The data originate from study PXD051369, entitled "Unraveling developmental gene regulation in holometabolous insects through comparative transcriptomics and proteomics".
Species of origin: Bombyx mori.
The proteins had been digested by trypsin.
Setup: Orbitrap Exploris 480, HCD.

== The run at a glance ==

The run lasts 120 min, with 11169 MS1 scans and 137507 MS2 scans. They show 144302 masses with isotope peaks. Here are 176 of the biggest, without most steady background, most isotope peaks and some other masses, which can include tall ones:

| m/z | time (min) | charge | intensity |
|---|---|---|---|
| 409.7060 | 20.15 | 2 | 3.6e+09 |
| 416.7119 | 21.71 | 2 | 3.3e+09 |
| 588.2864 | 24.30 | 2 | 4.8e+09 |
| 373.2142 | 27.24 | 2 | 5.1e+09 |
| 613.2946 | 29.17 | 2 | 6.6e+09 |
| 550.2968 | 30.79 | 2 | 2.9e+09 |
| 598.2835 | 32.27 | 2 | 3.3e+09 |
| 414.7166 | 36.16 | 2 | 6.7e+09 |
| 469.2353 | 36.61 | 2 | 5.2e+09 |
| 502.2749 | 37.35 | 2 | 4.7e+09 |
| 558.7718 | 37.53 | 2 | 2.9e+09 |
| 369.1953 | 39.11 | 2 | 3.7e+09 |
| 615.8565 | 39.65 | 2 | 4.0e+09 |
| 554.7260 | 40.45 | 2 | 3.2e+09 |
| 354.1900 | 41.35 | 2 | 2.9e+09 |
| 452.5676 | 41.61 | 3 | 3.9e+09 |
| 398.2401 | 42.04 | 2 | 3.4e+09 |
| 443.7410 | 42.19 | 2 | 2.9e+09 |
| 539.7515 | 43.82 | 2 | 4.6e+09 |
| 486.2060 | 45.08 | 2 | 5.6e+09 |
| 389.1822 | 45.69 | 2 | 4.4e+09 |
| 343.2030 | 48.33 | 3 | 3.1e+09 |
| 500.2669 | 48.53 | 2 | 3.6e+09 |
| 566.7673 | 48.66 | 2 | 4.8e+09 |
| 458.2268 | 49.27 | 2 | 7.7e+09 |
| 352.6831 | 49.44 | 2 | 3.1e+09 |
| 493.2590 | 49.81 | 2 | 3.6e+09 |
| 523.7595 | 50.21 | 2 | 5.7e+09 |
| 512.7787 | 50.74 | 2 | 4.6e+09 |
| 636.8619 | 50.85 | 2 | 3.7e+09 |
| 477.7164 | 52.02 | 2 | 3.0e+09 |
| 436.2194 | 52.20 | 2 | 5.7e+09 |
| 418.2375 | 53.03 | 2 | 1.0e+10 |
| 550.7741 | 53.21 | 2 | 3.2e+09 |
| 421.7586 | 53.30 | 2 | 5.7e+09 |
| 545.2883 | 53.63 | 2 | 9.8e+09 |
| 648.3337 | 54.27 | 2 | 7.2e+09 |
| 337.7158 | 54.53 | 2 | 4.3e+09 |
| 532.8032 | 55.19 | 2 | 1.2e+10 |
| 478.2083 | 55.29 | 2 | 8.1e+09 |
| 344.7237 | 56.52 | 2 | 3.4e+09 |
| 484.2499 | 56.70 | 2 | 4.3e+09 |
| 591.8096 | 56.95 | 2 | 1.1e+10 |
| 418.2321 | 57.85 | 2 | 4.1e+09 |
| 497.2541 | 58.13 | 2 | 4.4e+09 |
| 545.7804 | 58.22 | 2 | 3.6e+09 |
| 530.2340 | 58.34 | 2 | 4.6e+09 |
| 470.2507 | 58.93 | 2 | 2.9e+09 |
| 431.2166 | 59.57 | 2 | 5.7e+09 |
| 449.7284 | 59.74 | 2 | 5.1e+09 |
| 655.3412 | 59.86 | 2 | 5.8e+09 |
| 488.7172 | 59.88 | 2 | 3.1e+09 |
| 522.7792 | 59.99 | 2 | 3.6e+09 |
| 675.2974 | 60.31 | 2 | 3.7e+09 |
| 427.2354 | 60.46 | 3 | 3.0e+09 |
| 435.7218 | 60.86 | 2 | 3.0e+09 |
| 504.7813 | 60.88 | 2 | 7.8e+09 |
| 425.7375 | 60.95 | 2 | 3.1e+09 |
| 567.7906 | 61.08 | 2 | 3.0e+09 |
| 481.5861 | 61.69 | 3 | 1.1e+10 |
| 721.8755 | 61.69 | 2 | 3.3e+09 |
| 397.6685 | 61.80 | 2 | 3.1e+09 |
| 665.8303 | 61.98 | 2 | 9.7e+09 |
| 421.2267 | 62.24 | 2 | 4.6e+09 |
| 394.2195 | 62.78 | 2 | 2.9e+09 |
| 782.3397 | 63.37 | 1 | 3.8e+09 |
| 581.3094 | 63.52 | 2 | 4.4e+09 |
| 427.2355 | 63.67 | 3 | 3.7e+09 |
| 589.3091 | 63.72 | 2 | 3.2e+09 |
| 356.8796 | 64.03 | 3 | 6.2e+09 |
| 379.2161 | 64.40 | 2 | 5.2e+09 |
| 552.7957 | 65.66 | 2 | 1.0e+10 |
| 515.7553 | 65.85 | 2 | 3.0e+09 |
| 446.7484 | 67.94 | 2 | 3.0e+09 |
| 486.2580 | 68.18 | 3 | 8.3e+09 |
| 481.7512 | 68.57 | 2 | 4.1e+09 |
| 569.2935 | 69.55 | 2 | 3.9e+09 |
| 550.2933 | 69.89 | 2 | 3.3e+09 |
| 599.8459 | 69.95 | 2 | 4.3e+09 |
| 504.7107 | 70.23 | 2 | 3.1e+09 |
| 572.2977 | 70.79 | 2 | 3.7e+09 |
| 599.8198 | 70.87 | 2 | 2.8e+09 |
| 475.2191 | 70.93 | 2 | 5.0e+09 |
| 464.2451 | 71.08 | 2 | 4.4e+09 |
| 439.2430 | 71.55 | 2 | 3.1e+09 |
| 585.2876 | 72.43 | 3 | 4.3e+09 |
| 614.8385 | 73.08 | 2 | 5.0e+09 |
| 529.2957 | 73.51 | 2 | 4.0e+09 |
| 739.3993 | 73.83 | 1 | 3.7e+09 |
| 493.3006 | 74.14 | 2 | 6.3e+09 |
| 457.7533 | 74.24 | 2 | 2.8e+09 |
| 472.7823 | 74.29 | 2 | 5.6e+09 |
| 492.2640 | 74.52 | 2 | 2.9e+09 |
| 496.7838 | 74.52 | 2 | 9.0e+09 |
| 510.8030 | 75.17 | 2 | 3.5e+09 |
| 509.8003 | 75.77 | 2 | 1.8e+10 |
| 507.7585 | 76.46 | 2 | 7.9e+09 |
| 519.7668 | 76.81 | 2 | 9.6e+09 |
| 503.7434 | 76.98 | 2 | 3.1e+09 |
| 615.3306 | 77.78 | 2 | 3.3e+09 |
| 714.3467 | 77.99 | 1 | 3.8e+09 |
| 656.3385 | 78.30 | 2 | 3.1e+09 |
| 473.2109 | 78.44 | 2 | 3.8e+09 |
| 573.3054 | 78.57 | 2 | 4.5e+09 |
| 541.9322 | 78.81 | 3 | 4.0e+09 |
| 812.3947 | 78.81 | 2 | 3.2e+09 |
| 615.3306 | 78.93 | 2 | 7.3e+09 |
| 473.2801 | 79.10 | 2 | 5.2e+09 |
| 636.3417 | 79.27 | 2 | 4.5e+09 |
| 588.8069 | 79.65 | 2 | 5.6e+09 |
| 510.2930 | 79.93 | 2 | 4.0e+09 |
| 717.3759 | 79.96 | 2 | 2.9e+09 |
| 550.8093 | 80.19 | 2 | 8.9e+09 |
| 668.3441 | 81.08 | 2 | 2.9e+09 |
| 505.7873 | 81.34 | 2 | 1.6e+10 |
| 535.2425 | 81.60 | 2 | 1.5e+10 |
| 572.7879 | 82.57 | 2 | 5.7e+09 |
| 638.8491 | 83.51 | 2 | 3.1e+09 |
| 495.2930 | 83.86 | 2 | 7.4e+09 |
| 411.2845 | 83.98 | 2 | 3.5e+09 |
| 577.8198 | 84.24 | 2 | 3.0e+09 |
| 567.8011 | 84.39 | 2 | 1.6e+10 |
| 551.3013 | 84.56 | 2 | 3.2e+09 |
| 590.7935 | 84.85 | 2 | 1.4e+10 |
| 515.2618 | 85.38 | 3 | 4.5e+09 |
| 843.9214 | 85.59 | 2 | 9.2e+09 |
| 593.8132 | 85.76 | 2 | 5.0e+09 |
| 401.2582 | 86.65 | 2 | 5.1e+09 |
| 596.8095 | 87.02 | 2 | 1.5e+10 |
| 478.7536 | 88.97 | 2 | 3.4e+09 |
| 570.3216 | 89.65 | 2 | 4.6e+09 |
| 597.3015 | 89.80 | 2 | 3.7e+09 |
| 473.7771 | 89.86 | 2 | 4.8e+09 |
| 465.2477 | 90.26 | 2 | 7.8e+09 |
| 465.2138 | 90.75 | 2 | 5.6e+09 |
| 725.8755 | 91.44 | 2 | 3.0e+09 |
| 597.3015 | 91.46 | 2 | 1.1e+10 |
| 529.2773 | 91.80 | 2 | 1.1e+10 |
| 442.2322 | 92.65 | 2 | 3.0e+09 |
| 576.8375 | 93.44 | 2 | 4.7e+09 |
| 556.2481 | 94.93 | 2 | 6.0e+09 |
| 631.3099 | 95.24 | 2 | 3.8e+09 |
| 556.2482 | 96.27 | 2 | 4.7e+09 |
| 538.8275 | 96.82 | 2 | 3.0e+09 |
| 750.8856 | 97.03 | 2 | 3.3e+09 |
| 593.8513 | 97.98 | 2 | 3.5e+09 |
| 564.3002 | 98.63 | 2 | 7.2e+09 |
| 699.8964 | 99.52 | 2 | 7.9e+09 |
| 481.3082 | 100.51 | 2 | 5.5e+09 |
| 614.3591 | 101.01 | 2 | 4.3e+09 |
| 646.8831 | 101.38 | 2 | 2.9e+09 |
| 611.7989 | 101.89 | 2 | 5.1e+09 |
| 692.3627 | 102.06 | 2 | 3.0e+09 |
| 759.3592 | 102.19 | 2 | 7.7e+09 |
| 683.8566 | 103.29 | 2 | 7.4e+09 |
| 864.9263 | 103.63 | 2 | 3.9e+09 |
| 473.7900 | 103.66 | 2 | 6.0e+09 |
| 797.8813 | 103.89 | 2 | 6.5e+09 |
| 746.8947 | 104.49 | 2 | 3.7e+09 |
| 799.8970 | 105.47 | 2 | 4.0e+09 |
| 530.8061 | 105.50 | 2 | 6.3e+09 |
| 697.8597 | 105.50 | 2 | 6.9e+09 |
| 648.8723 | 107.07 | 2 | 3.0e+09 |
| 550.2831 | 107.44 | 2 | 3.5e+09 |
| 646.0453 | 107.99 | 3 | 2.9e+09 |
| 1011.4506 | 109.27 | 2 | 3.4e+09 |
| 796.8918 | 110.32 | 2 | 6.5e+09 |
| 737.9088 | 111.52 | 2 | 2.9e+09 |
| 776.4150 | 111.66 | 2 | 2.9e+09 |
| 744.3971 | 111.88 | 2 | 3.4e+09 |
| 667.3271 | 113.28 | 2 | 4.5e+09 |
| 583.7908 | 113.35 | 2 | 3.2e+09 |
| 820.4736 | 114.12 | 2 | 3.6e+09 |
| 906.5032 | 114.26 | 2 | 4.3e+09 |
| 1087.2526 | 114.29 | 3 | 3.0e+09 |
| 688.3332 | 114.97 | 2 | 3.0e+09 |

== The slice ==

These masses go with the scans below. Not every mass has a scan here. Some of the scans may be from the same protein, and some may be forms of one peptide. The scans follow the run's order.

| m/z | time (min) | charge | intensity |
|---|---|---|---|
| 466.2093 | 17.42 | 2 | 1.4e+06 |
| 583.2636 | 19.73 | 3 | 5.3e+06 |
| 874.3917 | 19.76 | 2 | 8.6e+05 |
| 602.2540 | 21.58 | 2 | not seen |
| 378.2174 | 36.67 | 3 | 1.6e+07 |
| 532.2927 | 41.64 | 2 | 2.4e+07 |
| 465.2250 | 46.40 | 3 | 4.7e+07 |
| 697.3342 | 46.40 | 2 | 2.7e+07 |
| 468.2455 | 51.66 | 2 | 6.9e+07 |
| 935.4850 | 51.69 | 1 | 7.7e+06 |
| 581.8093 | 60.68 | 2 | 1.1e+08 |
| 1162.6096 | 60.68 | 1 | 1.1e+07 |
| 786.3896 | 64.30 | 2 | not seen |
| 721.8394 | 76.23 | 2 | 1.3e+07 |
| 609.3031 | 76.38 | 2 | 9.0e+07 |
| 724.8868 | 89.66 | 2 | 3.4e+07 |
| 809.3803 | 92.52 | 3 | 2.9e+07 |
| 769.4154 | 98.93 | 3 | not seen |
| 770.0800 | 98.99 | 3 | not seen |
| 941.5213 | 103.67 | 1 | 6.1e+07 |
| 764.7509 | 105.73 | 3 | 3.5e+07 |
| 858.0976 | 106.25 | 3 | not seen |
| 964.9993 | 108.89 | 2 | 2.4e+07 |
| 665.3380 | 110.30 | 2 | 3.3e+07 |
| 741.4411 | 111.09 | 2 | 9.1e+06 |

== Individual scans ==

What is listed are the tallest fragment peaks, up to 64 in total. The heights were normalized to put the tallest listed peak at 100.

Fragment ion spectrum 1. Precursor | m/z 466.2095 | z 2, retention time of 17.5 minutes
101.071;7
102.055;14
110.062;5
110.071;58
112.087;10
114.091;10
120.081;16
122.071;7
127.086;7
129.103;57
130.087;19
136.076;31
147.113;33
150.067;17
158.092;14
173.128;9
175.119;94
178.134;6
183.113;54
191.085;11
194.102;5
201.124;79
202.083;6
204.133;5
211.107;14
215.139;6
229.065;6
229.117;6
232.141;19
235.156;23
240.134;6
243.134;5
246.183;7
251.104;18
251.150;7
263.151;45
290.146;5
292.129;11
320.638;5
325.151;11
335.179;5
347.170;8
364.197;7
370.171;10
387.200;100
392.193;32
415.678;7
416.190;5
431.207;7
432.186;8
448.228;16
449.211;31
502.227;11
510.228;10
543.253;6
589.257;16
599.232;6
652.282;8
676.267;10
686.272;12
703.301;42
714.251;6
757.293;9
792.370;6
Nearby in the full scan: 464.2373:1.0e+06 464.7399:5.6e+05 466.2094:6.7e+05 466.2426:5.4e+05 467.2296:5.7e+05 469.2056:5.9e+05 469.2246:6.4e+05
Fragment ions: 175.119 y1; 290.146 y2; 387.200 y3; 502.227 y4; 589.257 y5; 703.301 y6; 229.117 b2; 757.293 b7; 158.092 y1-NH3; 370.171 y3-NH3; 686.272 y6-NH3; 211.107 b2-H2O; 325.151 b3-H2O; 102.055 a1; 201.124 a2; 112.087 imm. R-NH3
Sequence: EVNSDPDR
How sure: 99%
From: Rab proteins geranylgeranyltransferase component A (101740100, A0A8R1WKF3)

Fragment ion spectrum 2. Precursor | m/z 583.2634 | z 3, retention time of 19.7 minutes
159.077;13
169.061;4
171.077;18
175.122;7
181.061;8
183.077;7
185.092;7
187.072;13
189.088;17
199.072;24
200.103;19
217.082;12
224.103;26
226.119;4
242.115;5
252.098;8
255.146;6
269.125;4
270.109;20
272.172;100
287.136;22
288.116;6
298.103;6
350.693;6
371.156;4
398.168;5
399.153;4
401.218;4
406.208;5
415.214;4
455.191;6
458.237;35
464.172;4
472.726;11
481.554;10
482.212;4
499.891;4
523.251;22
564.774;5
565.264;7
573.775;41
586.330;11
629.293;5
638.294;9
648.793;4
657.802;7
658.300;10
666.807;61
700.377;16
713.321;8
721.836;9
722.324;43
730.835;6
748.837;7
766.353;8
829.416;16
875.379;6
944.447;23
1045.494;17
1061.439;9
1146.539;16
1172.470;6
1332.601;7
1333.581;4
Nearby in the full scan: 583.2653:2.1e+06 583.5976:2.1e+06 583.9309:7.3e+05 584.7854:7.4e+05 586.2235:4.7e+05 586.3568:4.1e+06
Fragment ions: 175.122 y1; 272.172 y2; 401.218 y3; 458.237 y4; 586.330 y5; 700.377 y6; 350.693 y6^2; 829.416 y7; 415.214 y7^2; 944.447 y8; 472.726 y8^2; 1045.494 y9; 523.251 y9^2; 1146.539 y10; 573.775 y10^2; 638.294 y11^2; 1332.601 y12; 666.807 y12^2; 730.835 y13^2; 766.353 y14^2; 217.082 b2; 288.116 b3; 255.146 y2-NH3; 406.208 y7-H2O^2; 564.774 y10-H2O^2; 565.264 y10-NH3^2; 629.293 y11-H2O^2; 657.802 y12-H2O^2; 658.300 y12-NH3^2; 721.836 y13-H2O^2; 722.324 y13-NH3^2; 199.072 b2-H2O; 270.109 b3-H2O; 398.168 b4-H2O; 399.153 b4-NH3; 455.191 b5-H2O; 189.088 a2; 159.077 int SA; 169.061 int GE-H2O; 187.072 int GE; 200.103 int AQ; 269.125 int SAQ-H2O; 287.136 int SAQ
Sequence: ESAQGETTDENKGEPR
How sure: 99%
From: Rab proteins geranylgeranyltransferase component A (101740100, A0A8R1WKF3)

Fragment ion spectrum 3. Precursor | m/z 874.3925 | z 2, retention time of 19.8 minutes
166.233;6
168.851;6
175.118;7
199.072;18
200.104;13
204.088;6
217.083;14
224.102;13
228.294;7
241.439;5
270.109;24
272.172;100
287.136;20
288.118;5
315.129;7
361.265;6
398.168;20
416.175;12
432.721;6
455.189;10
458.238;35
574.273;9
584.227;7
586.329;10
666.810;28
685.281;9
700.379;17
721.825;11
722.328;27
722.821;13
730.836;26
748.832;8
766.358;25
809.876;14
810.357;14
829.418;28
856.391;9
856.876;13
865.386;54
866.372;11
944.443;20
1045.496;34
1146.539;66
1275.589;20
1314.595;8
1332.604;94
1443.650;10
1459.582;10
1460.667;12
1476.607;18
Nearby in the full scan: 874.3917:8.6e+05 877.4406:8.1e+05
The same neutral mass as scan 2, in a different charge state and at about the same time. Shared peaks include scan 2's y7, y8, y9, y10, y12, y12^2, y13^2 and y14^2.
Fragment ions: 175.118 y1; 272.172 y2; 458.238 y4; 586.329 y5; 700.379 y6; 829.418 y7; 944.443 y8; 1045.496 y9; 1146.539 y10; 1275.589 y11; 1332.604 y12; 666.810 y12^2; 1460.667 y13; 730.836 y13^2; 766.358 y14^2; 809.876 y15^2; 217.083 b2; 288.118 b3; 416.175 b4; 1476.607 b14; 1314.595 y12-H2O; 1443.650 y13-NH3; 721.825 y13-H2O^2; 722.328 y13-NH3^2; 199.072 b2-H2O; 270.109 b3-H2O; 398.168 b4-H2O; 455.189 b5-H2O; 584.227 b6-H2O; 685.281 b7-H2O; 1459.582 b14-NH3; 865.386 parent-H2O^2; 200.104 int AQ; 287.136 int SAQ; 315.129 int QGE
Sequence: ESAQGETTDENKGEPR
How sure: 99%
From: Rab proteins geranylgeranyltransferase component A (101740100, A0A8R1WKF3)

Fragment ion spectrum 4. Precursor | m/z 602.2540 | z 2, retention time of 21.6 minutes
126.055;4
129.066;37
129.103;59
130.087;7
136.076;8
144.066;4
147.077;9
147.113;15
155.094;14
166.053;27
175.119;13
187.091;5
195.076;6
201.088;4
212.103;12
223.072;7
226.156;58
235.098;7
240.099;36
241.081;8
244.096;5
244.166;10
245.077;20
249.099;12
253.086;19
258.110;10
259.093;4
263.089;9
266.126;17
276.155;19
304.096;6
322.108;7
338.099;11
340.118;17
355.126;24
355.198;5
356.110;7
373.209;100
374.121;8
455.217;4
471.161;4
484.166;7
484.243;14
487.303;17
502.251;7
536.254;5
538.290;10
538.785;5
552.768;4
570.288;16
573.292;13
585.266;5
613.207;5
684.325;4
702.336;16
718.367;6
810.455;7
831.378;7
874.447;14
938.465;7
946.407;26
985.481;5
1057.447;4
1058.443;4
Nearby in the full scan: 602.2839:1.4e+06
Fragment ions: 276.155 y2; 373.209 y3; 502.251 y4; 573.292 y5; 702.336 y6; 831.378 y7; 946.407 y8; 258.110 b2; 355.198 y3-H2O; 484.243 y4-H2O; 684.325 y6-H2O; 1057.447 y9-NH3; 240.099 b2-H2O; 241.081 b2-NH3; 355.126 b3-H2O; 356.110 b3-NH3; 484.166 b4-H2O; 613.207 b5-H2O; 374.121 int DEE; 1058.443 y9-NH3 iso1
Sequence: EQDEEAEPKE
How sure: 99%
From: Rab proteins geranylgeranyltransferase component A (101740100, A0A8R1WKF3)

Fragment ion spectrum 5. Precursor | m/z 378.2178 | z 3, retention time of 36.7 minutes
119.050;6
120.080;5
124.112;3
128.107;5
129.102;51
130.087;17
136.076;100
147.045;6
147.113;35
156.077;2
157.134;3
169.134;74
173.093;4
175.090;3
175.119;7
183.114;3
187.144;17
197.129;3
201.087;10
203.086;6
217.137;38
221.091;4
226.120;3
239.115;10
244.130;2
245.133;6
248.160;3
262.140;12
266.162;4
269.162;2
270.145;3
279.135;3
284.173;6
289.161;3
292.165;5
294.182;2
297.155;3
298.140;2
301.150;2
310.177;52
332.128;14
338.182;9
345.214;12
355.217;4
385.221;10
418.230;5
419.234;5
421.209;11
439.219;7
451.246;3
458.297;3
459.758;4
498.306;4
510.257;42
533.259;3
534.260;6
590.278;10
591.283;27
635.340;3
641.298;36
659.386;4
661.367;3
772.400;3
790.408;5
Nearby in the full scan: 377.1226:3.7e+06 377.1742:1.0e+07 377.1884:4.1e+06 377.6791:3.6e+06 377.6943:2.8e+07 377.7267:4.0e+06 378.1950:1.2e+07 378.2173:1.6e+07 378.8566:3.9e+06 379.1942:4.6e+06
Fragment ions: 147.113 y1; 284.173 y2; 385.221 y3; 498.306 y4; 661.367 y5; 790.408 y6; 459.758 y7^2; 635.340 b5; 129.102 y1-H2O; 130.087 y1-NH3; 266.162 y2-H2O; 772.400 y6-H2O; 451.246 y7-NH3^2; 197.129 b2-H2O; 187.144 a2; 421.209 int KEY; 136.076 imm. Y
Sequence: TLKEYLTHK
How sure: 99%
From: Rab proteins geranylgeranyltransferase component A (101740100, A0A8R1WKF3)

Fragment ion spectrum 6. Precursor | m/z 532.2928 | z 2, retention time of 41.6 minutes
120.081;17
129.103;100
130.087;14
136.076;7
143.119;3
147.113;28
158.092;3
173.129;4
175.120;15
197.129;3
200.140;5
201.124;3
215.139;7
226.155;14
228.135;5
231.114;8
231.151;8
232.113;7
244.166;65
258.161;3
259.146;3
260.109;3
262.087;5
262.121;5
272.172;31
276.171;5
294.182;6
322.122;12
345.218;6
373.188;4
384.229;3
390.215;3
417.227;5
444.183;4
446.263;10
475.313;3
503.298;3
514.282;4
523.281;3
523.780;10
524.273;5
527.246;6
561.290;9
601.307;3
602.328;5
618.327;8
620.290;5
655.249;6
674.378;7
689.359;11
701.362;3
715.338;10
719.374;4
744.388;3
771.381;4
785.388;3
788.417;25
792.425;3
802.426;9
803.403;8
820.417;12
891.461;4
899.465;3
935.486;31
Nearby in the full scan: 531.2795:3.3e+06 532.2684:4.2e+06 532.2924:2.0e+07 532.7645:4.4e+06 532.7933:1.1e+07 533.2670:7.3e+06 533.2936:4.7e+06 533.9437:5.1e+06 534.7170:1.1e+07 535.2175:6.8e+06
Fragment ions: 147.113 y1; 244.166 y2; 446.263 y4; 561.290 y5; 674.378 y6; 788.417 y7; 935.486 y8; 276.171 b2; 390.215 b3; 503.298 b4; 618.327 b5; 719.374 b6; 820.417 b7; 129.103 y1-H2O; 130.087 y1-NH3; 226.155 y2-H2O; 258.161 b2-H2O; 259.146 b2-NH3; 373.188 b3-NH3; 701.362 b6-H2O; 803.403 b7-NH3; 899.465 b8-H2O; 792.425 a7; 523.780 parent-NH3^2; 200.140 int NI-CO; 228.135 int NI; 262.121 int FN; 120.081 imm. F
Sequence: KFNIDTTPK
How sure: 99%
From: Rab proteins geranylgeranyltransferase component A (101740100, A0A8R1WKF3)

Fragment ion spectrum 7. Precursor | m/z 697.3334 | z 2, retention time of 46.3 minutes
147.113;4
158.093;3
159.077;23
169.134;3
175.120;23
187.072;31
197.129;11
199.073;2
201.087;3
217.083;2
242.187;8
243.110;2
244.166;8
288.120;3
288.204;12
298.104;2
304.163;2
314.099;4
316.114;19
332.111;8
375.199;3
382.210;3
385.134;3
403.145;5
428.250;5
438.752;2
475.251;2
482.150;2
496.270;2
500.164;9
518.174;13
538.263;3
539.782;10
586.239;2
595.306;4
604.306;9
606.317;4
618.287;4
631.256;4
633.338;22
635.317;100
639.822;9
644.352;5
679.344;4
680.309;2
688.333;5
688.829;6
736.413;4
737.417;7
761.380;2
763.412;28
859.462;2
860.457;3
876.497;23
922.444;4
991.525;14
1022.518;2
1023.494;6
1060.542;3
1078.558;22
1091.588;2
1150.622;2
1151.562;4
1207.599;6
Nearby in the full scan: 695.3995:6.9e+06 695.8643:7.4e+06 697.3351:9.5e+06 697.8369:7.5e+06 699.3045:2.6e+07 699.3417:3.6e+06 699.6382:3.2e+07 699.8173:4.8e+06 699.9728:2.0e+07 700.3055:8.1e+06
Fragment ions: 175.120 y1; 304.163 y2; 375.199 y3; 538.263 y4; 635.317 y5; 763.412 y6; 382.210 y6^2; 876.497 y7; 438.752 y7^2; 991.525 y8; 496.270 y8^2; 1078.558 y9; 539.782 y9^2; 1207.599 y10; 604.306 y10^2; 639.822 y11^2; 187.072 b2; 316.114 b3; 403.145 b4; 518.174 b5; 631.256 b6; 158.093 y1-NH3; 618.287 y5-NH3; 859.462 y7-NH3; 1060.542 y9-H2O; 298.104 b3-H2O; 385.134 b4-H2O; 500.164 b5-H2O; 159.077 a2; 288.120 a3; 688.333 parent-H2O^2; 688.829 parent-NH3^2; 199.073 int ES-H2O; 201.087 int AE; 217.083 int ES; 242.187 int LK; 314.099 int ESD-H2O; 332.111 int ESD
Sequence: DAESDLKPYAER
How sure: 99%
From: Rab proteins geranylgeranyltransferase component A (101740100, A0A8R1WKF3)

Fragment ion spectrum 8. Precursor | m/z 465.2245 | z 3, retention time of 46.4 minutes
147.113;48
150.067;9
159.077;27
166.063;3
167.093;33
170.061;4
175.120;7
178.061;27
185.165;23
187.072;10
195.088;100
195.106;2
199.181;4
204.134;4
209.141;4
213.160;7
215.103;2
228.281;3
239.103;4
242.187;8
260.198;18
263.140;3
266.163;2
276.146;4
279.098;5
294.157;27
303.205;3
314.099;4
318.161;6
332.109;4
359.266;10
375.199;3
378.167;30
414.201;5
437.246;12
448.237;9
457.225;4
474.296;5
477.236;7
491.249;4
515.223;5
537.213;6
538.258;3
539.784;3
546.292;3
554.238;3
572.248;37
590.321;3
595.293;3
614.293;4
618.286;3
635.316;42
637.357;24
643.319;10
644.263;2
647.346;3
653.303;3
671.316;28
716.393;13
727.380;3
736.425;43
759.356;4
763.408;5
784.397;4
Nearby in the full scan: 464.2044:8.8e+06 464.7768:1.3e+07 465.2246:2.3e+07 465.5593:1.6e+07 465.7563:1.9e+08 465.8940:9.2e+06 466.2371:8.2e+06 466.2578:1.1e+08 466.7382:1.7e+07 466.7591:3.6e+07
Same neutral mass as scan 7, in a different charge state and at about the same time. The peaks in common include that scan's b2, y1, y3, y4, y5, y6 and y9^2.
Fragment ions: 175.120 y1; 375.199 y3; 538.258 y4; 635.316 y5; 318.161 y5^2; 763.408 y6; 539.784 y9^2; 187.072 b2; 759.356 b7; 618.286 y5-NH3; 595.293 y10-H2O^2; 159.077 a2
Sequence: DAESDLKPYAER
How sure: 99%
From: Rab proteins geranylgeranyltransferase component A (101740100, A0A8R1WKF3)
Likely also present: GHVYDVLK (2+), giving 147.113 y1; 195.088 b2; 260.198 y2; 294.157 b3; 359.266 y3; 474.296 y4; 572.248 b5; 637.357 y5; 671.316 b6; 736.425 y6; 784.397 b7

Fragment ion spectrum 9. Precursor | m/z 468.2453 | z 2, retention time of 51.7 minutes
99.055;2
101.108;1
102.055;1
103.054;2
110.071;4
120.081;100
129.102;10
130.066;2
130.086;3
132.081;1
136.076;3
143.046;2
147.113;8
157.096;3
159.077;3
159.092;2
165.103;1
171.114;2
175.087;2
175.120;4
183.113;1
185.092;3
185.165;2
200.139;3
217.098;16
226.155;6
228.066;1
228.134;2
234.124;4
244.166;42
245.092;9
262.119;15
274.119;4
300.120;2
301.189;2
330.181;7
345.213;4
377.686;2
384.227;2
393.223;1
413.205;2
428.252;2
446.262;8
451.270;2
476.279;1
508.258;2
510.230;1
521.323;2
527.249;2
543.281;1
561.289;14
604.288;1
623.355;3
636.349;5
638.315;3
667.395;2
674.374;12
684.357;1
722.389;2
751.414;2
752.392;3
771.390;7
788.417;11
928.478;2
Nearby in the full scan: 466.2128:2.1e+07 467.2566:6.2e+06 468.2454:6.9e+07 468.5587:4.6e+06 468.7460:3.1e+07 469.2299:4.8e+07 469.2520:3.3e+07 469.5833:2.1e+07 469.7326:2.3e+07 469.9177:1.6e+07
Compared with scan 6, this peptide measures about 128.10 Da lighter. Recurring here: that scan's y1, y2, y4, y5, y6 and y7. Moved by the same mass: that scan's b3 to 262.119 (b2 here).
Fragment ions: 147.113 y1; 244.166 y2; 345.213 y3; 446.262 y4; 561.289 y5; 674.374 y6; 788.417 y7; 262.119 b2; 129.102 y1-H2O; 130.086 y1-NH3; 226.155 y2-H2O; 428.252 y4-H2O; 543.281 y5-H2O; 771.390 y7-NH3; 245.092 b2-NH3; 234.124 a2; 200.139 int NI-CO; 228.134 int NI; 101.108 imm. K; 120.081 imm. F
Sequence: FNIDTTPK
How sure: 99%
From: Rab proteins geranylgeranyltransferase component A (101740100, A0A8R1WKF3)

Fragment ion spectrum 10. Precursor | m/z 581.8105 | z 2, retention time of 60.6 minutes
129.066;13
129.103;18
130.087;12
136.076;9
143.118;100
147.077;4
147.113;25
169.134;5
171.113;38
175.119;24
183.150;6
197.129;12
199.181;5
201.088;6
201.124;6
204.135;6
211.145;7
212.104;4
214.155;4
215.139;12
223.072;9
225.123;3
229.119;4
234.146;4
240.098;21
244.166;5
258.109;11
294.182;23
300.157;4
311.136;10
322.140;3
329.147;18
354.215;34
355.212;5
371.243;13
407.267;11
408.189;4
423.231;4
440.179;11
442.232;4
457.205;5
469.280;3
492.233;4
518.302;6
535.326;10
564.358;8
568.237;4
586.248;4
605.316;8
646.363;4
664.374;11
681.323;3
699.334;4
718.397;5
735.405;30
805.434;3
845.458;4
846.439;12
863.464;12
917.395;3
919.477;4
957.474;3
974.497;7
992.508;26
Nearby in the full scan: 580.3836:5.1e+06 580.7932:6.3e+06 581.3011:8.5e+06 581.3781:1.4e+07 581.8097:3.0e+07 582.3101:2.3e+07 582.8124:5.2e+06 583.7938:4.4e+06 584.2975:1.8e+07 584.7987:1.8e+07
Fragment ions: 147.113 y1; 294.182 y2; 407.267 y3; 535.326 y4; 664.374 y5; 735.405 y6; 863.464 y7; 992.508 y8; 171.113 b2; 300.157 b3; 129.103 y1-H2O; 130.087 y1-NH3; 518.302 y4-NH3; 646.363 y5-H2O; 845.458 y7-H2O; 846.439 y7-NH3; 423.231 y7-H2O^2; 974.497 y8-H2O; 143.118 a2; 201.088 int AE; 201.124 int VE-CO; 229.119 int VE; 240.098 int EQ-H2O; 258.109 int EQ; 311.136 int EQA-H2O; 329.147 int EQA; 442.232 int AEQI; 457.205 int QAEQ
Sequence: AVEQAEQIFK
How sure: 99%
From: Rab proteins geranylgeranyltransferase component A (101740100, A0A8R1WKF3)

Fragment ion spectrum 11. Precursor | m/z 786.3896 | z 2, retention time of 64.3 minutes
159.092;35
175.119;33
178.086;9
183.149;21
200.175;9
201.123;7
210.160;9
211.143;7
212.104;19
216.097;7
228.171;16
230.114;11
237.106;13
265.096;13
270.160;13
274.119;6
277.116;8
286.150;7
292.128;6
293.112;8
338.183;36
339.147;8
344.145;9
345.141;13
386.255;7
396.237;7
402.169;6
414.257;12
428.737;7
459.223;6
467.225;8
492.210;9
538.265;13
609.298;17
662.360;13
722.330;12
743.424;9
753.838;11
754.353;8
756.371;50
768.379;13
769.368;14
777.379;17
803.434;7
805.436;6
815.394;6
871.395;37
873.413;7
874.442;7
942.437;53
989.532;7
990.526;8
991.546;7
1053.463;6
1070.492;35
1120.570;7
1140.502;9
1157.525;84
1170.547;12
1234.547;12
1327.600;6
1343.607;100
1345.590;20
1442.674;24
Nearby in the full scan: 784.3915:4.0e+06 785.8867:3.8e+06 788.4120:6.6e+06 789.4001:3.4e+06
Fragment ions: 175.119 y1; 338.183 y2; 467.225 y3; 538.265 y4; 609.298 y5; 756.371 y6; 871.395 y7; 942.437 y8; 1070.492 y9; 1157.525 y10; 1343.607 y11; 1442.674 y12; 228.171 b2; 414.257 b3; 1053.463 y9-NH3; 1140.502 y10-NH3; 210.160 b2-H2O; 211.143 b2-NH3; 396.237 b3-H2O; 200.175 a2; 386.255 a3; 777.379 parent-NH3^2; 216.097 int SQ; 274.119 int WS; 293.112 int EY; 159.092 imm. W
Sequence: KVWSQADFAAEYR as its M+1 isotope
How sure: 99%
From: Rab proteins geranylgeranyltransferase component A (101740100, A0A8R1WKF3)

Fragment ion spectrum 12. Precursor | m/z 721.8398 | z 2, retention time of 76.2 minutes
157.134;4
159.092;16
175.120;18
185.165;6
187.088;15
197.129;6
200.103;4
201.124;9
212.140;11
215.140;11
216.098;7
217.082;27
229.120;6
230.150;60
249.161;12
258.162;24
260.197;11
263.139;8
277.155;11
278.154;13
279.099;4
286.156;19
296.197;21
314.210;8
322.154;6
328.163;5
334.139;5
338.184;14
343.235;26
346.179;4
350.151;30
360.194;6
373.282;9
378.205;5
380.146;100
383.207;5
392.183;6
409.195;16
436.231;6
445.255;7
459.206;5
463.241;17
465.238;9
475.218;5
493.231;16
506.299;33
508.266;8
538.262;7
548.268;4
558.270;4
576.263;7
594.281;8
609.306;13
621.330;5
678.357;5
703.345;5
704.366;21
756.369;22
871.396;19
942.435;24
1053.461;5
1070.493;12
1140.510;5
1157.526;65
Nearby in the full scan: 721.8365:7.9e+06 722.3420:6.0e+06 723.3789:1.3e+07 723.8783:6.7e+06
Fragment ions: 175.120 y1; 338.184 y2; 538.262 y4; 609.306 y5; 756.369 y6; 871.396 y7; 942.435 y8; 1070.493 y9; 1157.526 y10; 286.156 b2; 1053.461 y9-NH3; 1140.510 y10-NH3; 258.162 a2; 334.139 int ADF; 159.092 imm. W
Sequence: VWSQADFAAEYR
How sure: 99%
From: Rab proteins geranylgeranyltransferase component A (101740100, A0A8R1WKF3)

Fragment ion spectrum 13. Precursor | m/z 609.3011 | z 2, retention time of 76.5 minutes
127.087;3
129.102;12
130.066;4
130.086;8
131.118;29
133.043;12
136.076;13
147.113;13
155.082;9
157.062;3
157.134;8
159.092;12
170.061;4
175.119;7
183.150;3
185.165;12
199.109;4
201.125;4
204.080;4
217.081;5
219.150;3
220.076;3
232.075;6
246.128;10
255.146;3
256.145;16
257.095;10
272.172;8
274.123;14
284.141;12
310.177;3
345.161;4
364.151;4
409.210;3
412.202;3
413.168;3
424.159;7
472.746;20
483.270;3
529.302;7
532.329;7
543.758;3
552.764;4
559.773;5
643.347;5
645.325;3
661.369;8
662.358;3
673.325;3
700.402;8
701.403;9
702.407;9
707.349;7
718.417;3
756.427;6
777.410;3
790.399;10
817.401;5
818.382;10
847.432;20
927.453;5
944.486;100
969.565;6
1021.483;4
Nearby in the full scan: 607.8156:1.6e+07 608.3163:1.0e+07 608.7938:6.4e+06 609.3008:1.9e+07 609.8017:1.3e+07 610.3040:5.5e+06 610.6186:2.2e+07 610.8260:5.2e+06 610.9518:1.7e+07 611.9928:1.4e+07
Fragment ions: 175.119 y1; 272.172 y2; 532.329 y4; 661.369 y5; 847.432 y7; 944.486 y8; 472.746 y8^2; 552.764 y9^2; 274.123 b2; 255.146 y2-NH3; 927.453 y8-NH3; 543.758 y9-H2O^2; 246.128 a2; 127.087 int PG-CO; 155.082 int PG; 413.168 int PGEE; 673.325 int PGEEFL; 133.043 imm. C(cam)
Sequence: IC[Carbamidomethyl]PGEEFLPR
How sure: 99%
From: Rab proteins geranylgeranyltransferase component A (101740100, A0A8R1WKF3)

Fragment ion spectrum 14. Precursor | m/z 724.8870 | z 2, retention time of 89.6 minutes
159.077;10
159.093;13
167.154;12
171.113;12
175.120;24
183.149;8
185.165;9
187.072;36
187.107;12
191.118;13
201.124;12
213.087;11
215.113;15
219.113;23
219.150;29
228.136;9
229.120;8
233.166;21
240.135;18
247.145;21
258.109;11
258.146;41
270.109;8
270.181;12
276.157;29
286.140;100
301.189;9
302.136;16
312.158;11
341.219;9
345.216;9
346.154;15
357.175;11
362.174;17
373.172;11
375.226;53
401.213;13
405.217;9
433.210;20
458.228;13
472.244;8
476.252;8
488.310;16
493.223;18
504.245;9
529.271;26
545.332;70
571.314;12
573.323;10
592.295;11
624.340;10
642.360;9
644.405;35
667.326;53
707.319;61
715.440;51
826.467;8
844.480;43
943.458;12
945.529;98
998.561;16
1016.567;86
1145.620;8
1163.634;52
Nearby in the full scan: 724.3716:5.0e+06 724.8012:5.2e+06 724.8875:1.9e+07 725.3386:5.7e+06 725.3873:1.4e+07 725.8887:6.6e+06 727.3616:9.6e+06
Fragment ions: 276.157 y2; 375.226 y3; 488.310 y4; 545.332 y5; 644.405 y6; 715.440 y7; 844.480 y8; 945.529 y9; 1016.567 y10; 1163.634 y11; 187.072 b2; 286.140 b3; 433.210 b4; 504.245 b5; 826.467 y8-H2O; 998.561 y10-H2O; 1145.620 y11-H2O; 943.458 b10-H2O; 159.077 a2; 258.146 a3; 405.217 a4; 476.252 a5; 171.113 int AV; 191.118 int FA-CO; 201.124 int VE-CO; 219.113 int FA; 219.150 int VF-CO; 228.136 int AVG; 229.120 int VE; 247.145 int VF; 270.181 int VGI; 302.136 int ATE; 341.219 int AVGI; 357.175 int EAVG; 362.174 int DVF; 373.172 int ATEA
Sequence: ADVFATEAVGIVEK
How sure: 99%
From: Rab proteins geranylgeranyltransferase component A (101740100, A0A8R1WKF3)

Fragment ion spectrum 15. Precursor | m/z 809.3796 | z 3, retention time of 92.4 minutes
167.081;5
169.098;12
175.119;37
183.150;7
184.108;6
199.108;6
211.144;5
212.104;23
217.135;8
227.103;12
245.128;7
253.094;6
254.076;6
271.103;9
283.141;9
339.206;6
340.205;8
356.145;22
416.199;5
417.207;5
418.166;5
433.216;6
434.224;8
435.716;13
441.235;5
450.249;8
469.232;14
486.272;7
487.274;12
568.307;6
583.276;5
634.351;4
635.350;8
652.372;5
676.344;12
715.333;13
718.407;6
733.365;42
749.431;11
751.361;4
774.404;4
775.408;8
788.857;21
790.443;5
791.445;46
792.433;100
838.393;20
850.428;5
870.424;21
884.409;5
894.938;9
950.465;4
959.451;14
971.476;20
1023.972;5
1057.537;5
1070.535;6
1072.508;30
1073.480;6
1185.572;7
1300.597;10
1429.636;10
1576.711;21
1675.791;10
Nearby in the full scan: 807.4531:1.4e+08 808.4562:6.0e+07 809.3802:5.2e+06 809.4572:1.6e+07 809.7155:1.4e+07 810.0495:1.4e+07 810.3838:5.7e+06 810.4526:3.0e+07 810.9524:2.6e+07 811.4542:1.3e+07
Fragment ions: 175.119 y1; 450.249 y3; 676.344 y5; 733.365 y6; 870.424 y7; 435.716 y7^2; 971.476 y8; 1070.535 y9; 1185.572 y10; 1300.597 y11; 1429.636 y12; 715.333 y12^2; 1576.711 y13; 788.857 y13^2; 1675.791 y14; 838.393 y14^2; 894.938 y15^2; 959.451 y16^2; 1023.972 y17^2; 1072.508 y18^2; 169.098 b2; 283.141 b3; 751.361 b7; 850.428 b8; 433.216 y3-NH3; 950.465 y16-H2O^2; 184.108 int PN-CO; 199.108 int PE-CO; 212.104 int PN; 227.103 int PE; 356.145 int PEE; 469.232 int PEEI
Sequence: APNPEEIVFEDDVTHGPEFQR
How sure: 99%
From: Rab proteins geranylgeranyltransferase component A (101740100, A0A8R1WKF3)

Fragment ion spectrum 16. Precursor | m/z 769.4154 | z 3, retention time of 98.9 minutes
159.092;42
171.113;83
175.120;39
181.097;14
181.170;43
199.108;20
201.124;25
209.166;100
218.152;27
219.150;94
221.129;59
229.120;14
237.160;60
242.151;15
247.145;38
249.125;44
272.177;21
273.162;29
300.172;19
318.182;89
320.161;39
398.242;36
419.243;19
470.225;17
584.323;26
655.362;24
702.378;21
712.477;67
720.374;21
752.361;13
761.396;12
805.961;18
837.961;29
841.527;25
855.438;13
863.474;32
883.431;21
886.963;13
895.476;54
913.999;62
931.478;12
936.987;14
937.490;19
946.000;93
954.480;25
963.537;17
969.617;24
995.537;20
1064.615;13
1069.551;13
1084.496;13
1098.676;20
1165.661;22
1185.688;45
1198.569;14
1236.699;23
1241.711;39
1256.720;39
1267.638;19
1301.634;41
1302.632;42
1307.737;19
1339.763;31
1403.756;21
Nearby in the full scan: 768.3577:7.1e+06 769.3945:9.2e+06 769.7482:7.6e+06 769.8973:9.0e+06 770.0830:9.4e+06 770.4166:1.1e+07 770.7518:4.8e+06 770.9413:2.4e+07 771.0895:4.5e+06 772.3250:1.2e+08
Fragment ions: 175.120 y1; 712.477 y6; 841.527 y7; 969.617 y8; 1185.688 y10; 1256.720 y11; 1403.756 y12; 702.378 y12^2; 837.961 y15^2; 171.113 b2; 318.182 b3; 1339.763 y12-CH4SO; 805.961 y15-CH4SO^2; 936.987 y17-NH3^2; 300.172 b3-H2O; 937.490 y17-NH3^2 iso1
Sequence: AVFVTNGTIM[Oxidation]ASEKEPLTLLR
How sure: 90%
From: Rab proteins geranylgeranyltransferase component A (101740100, A0A8R1WKF3)

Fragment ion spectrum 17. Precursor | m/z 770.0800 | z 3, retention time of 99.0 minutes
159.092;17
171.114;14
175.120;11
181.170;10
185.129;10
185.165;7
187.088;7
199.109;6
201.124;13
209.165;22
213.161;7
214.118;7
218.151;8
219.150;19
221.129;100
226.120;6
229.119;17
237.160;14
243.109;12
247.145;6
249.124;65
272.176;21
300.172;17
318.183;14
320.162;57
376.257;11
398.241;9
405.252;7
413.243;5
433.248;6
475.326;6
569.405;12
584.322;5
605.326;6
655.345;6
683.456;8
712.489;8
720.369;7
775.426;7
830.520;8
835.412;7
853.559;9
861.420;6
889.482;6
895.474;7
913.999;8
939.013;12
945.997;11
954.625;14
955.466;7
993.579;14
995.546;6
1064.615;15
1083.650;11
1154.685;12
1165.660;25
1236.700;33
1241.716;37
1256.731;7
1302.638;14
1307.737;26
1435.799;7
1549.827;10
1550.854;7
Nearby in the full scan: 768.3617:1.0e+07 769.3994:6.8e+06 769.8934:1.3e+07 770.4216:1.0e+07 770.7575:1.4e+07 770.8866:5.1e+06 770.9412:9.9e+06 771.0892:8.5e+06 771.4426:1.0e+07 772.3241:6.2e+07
Fragment ions: none
Sequence: no peptide assigned

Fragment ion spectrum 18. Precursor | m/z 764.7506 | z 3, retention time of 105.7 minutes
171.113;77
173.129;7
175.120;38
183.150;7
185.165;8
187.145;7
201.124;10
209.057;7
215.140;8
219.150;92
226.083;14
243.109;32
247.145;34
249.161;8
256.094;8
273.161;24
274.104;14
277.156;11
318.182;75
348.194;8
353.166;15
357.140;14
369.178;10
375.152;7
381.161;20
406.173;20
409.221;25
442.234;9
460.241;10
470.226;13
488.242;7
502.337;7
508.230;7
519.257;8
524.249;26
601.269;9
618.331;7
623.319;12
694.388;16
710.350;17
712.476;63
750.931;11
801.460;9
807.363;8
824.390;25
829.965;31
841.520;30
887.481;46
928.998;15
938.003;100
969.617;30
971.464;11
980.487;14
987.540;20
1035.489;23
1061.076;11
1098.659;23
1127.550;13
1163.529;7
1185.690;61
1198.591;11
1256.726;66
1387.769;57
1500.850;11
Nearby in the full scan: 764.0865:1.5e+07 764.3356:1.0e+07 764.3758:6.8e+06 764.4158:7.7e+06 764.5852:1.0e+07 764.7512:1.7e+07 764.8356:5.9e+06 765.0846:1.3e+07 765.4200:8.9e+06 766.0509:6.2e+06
Fragment ions: 175.120 y1; 502.337 y4; 712.476 y6; 841.520 y7; 969.617 y8; 1098.659 y9; 1185.690 y10; 1256.726 y11; 1387.769 y12; 694.388 y12^2; 1500.850 y13; 750.931 y13^2; 801.460 y14^2; 829.965 y15^2; 887.481 y16^2; 938.003 y17^2; 987.540 y18^2; 1061.076 y19^2; 171.113 b2; 318.182 b3; 928.998 y17-H2O^2; 173.129 int VT-CO; 187.145 int TI-CO; 201.124 int VT; 215.140 int TI; 219.150 int VF-CO; 247.145 int VF; 256.094 int TN[Deamidated]G-H2O; 274.104 int TN[Deamidated]G; 348.194 int FVT; 375.152 int TN[Deamidated]GT
Sequence: AVFVTN[Deamidated]GTIMASEKEPLTLLR as its M+1 isotope
How sure: 90%
From: Rab proteins geranylgeranyltransferase component A (101740100, A0A8R1WKF3)

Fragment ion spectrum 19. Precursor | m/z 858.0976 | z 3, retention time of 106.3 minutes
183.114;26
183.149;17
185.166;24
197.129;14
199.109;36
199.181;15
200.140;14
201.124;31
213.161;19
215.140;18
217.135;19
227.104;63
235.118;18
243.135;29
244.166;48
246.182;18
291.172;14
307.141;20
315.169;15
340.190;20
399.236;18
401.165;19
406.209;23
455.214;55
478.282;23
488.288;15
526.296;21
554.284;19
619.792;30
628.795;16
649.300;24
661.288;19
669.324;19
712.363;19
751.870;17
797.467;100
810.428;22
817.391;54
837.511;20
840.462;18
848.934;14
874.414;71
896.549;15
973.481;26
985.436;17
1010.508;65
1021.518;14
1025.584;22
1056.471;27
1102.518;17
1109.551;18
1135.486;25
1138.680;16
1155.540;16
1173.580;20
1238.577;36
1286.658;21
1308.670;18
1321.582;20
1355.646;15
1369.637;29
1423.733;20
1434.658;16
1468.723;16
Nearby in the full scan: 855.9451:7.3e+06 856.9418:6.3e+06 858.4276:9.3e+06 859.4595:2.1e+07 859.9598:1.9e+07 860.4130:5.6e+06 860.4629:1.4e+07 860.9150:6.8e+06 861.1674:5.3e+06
Fragment ions: 244.166 y2; 649.300 y6; 817.391 y8; 874.414 y9; 973.481 y10; 1102.518 y11; 526.296 b5; 985.436 b9; 1056.471 b10; 1155.540 b11; 1355.646 b13; 1468.723 b14; 1238.577 b12-H2O; 217.135 a2
Sequence: FPPLADDDNAVTVLEVGPATGSC[Carbamidomethyl]PK as its M+2 isotope
How sure: 90%
From: Rab proteins geranylgeranyltransferase component A (101740100, A0A8R1WKF3)

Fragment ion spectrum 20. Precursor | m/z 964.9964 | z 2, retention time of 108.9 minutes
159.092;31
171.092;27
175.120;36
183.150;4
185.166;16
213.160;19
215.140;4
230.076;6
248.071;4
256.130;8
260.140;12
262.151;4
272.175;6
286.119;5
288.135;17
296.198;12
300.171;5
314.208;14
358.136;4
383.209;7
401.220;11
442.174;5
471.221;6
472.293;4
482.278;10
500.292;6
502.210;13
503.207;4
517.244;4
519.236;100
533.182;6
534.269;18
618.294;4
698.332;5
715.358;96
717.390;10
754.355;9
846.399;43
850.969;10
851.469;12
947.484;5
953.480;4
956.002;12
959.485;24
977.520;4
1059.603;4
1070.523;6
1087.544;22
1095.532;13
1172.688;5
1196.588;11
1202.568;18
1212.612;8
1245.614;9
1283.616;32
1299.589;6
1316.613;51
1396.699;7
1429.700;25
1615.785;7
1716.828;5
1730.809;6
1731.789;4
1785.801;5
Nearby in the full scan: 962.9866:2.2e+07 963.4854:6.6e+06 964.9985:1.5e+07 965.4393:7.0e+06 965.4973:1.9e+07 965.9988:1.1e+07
Fragment ions: 175.120 y1; 262.151 y2; 519.236 y4; 715.358 y6; 846.399 y7; 959.485 y8; 1087.544 y9; 1202.568 y10; 1316.613 y11; 1429.700 y12; 1615.785 y13; 1716.828 y14; 213.160 b2; 314.208 b3; 500.292 b4; 502.210 y4-NH3; 698.332 y6-NH3; 1070.523 y9-NH3; 1299.589 y11-NH3; 296.198 b3-H2O; 482.278 b4-H2O; 953.480 b8-NH3; 185.166 a2; 472.293 a4; 215.140 int LT; 230.076 int ND; 248.071 int C[Carbamidomethyl]S; 260.140 int TW-CO; 272.175 int WL-CO; 288.135 int TW; 300.171 int WL; 358.136 int NDQ; 383.209 int LTW-H2O; 401.220 int LTW; 471.221 int LNDQ; 159.092 imm. W
Sequence: VLTWLNDQLMPVPC[Carbamidomethyl]SR
How sure: 90%
From: Rab proteins geranylgeranyltransferase component A (101740100, A0A8R1WKF3)

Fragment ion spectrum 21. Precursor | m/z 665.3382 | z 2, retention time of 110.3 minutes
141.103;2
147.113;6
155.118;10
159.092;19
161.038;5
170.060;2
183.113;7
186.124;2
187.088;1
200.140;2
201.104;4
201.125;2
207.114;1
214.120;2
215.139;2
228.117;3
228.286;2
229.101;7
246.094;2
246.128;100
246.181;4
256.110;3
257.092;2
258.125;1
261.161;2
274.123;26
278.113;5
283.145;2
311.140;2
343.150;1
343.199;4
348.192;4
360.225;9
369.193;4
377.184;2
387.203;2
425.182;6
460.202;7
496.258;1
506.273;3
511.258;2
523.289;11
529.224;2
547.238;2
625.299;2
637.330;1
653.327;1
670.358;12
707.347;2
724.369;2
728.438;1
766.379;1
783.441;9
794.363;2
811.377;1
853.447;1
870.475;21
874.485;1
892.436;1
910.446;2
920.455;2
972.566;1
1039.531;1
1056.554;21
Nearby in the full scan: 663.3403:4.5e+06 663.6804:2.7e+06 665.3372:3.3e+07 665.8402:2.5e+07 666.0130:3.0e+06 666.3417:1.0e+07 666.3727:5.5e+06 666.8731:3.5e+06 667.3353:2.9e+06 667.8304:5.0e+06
Fragment ions: 147.113 y1; 246.181 y2; 360.225 y3; 523.289 y4; 670.358 y5; 783.441 y6; 870.475 y7; 1056.554 y8; 274.123 b2; 460.202 b3; 547.238 b4; 343.199 y3-NH3; 653.327 y5-NH3; 853.447 y7-NH3; 1039.531 y8-NH3; 256.110 b2-H2O; 529.224 b4-H2O; 246.128 a2; 183.113 int SL-H2O; 186.124 int NV-CO; 201.125 int SL; 214.120 int NV; 261.161 int LF; 278.113 int YN; 283.145 int FY-CO; 311.140 int FY; 348.192 int SLF; 369.193 int LWS-H2O; 377.184 int YNV; 387.203 int LWS; 425.182 int FYN; 511.258 int SLFY; 159.092 imm. W
Sequence: C[Carbamidomethyl]LWSLFYNVK
How sure: 99%
From: Rab proteins geranylgeranyltransferase component A (101740100, A0A8R1WKF3)

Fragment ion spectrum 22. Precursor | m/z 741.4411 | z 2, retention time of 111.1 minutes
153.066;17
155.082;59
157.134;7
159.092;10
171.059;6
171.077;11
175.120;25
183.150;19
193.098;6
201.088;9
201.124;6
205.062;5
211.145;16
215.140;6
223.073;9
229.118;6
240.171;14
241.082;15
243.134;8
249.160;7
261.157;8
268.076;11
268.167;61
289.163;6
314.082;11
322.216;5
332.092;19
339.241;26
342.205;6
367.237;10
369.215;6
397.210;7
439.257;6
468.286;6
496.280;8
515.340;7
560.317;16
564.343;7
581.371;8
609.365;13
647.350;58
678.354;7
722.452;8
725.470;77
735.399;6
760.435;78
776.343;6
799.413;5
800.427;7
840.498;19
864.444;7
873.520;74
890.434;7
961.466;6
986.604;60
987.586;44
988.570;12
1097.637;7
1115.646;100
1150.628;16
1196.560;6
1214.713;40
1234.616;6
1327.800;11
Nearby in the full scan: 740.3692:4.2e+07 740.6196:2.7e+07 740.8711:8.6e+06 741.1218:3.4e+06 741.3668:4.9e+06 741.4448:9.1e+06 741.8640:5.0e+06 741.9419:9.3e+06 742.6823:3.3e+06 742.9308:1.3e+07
Fragment ions: 175.120 y1; 560.317 y5; 647.350 y6; 760.435 y7; 873.520 y8; 986.604 y9; 1115.646 y10; 1214.713 y11; 1327.800 y12; 155.082 b2; 268.167 b3; 367.237 b4; 496.280 b5; 609.365 b6; 722.452 b7; 1097.637 y10-H2O; 240.171 a3; 339.241 a4; 468.286 a5; 581.371 a6; 183.150 int PL-CO; 201.124 int IS; 211.145 int PL; 215.140 int EL-CO; 229.118 int VE; 243.134 int EL; 342.205 int LVE; 439.257 int PLVE
Sequence: GPLVELLISSNIAR
How sure: 99%
From: Rab proteins geranylgeranyltransferase component A (101740100, A0A8R1WKF3)

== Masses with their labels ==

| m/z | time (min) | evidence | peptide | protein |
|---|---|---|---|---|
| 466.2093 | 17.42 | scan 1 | EVNSDPDR | Rab proteins geranylgeranyltransferase component A (A0A8R1WKF3) |
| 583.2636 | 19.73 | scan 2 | ESAQGETTDENKGEPR | Rab proteins geranylgeranyltransferase component A (A0A8R1WKF3) |
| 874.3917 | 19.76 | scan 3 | ESAQGETTDENKGEPR | Rab proteins geranylgeranyltransferase component A (A0A8R1WKF3) |
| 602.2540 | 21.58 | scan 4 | EQDEEAEPKE | Rab proteins geranylgeranyltransferase component A (A0A8R1WKF3) |
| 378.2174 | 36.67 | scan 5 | TLKEYLTHK | Rab proteins geranylgeranyltransferase component A (A0A8R1WKF3) |
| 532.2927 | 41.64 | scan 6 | KFNIDTTPK | Rab proteins geranylgeranyltransferase component A (A0A8R1WKF3) |
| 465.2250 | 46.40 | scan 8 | DAESDLKPYAER | Rab proteins geranylgeranyltransferase component A (A0A8R1WKF3) |
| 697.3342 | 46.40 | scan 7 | DAESDLKPYAER | Rab proteins geranylgeranyltransferase component A (A0A8R1WKF3) |
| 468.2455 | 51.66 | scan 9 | FNIDTTPK | Rab proteins geranylgeranyltransferase component A (A0A8R1WKF3) |
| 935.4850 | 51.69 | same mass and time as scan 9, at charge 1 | FNIDTTPK | Rab proteins geranylgeranyltransferase component A (A0A8R1WKF3) |
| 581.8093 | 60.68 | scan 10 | AVEQAEQIFK | Rab proteins geranylgeranyltransferase component A (A0A8R1WKF3) |
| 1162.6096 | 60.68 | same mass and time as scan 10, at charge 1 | AVEQAEQIFK | Rab proteins geranylgeranyltransferase component A (A0A8R1WKF3) |
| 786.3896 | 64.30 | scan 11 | KVWSQADFAAEYR as its M+1 isotope | Rab proteins geranylgeranyltransferase component A (A0A8R1WKF3) |
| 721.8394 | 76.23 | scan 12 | VWSQADFAAEYR | Rab proteins geranylgeranyltransferase component A (A0A8R1WKF3) |
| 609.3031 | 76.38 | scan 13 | IC[Carbamidomethyl]PGEEFLPR | Rab proteins geranylgeranyltransferase component A (A0A8R1WKF3) |
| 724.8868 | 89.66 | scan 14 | ADVFATEAVGIVEK | Rab proteins geranylgeranyltransferase component A (A0A8R1WKF3) |
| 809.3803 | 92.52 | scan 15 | APNPEEIVFEDDVTHGPEFQR | Rab proteins geranylgeranyltransferase component A (A0A8R1WKF3) |
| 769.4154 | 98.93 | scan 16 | AVFVTNGTIM[Oxidation]ASEKEPLTLLR | Rab proteins geranylgeranyltransferase component A (A0A8R1WKF3) |
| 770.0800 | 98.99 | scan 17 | not assigned | - |
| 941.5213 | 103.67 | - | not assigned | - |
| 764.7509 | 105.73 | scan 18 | AVFVTN[Deamidated]GTIMASEKEPLTLLR as its M+1 isotope | Rab proteins geranylgeranyltransferase component A (A0A8R1WKF3) |
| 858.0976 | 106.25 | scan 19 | FPPLADDDNAVTVLEVGPATGSC[Carbamidomethyl]PK as its M+2 isotope | Rab proteins geranylgeranyltransferase component A (A0A8R1WKF3) |
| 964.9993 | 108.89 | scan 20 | VLTWLNDQLMPVPC[Carbamidomethyl]SR | Rab proteins geranylgeranyltransferase component A (A0A8R1WKF3) |
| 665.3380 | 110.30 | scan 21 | C[Carbamidomethyl]LWSLFYNVK | Rab proteins geranylgeranyltransferase component A (A0A8R1WKF3) |
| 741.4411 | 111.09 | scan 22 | GPLVELLISSNIAR | Rab proteins geranylgeranyltransferase component A (A0A8R1WKF3) |

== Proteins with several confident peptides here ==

- Scans 1, 2, 3, 4, 5, 6, 7, 8, 9, 10, 11, 12, 13, 14, 15, 16, 18, 19, 20, 21 and 22: 18 peptides of Rab proteins geranylgeranyltransferase component A (101740100, A0A8R1WKF3). These scans cover residues 62-69, 85-122, 128-141, 151-180, 209-217, 347-392, 406-417, 435-444, 472-481 and 483-523 of its 523 residues.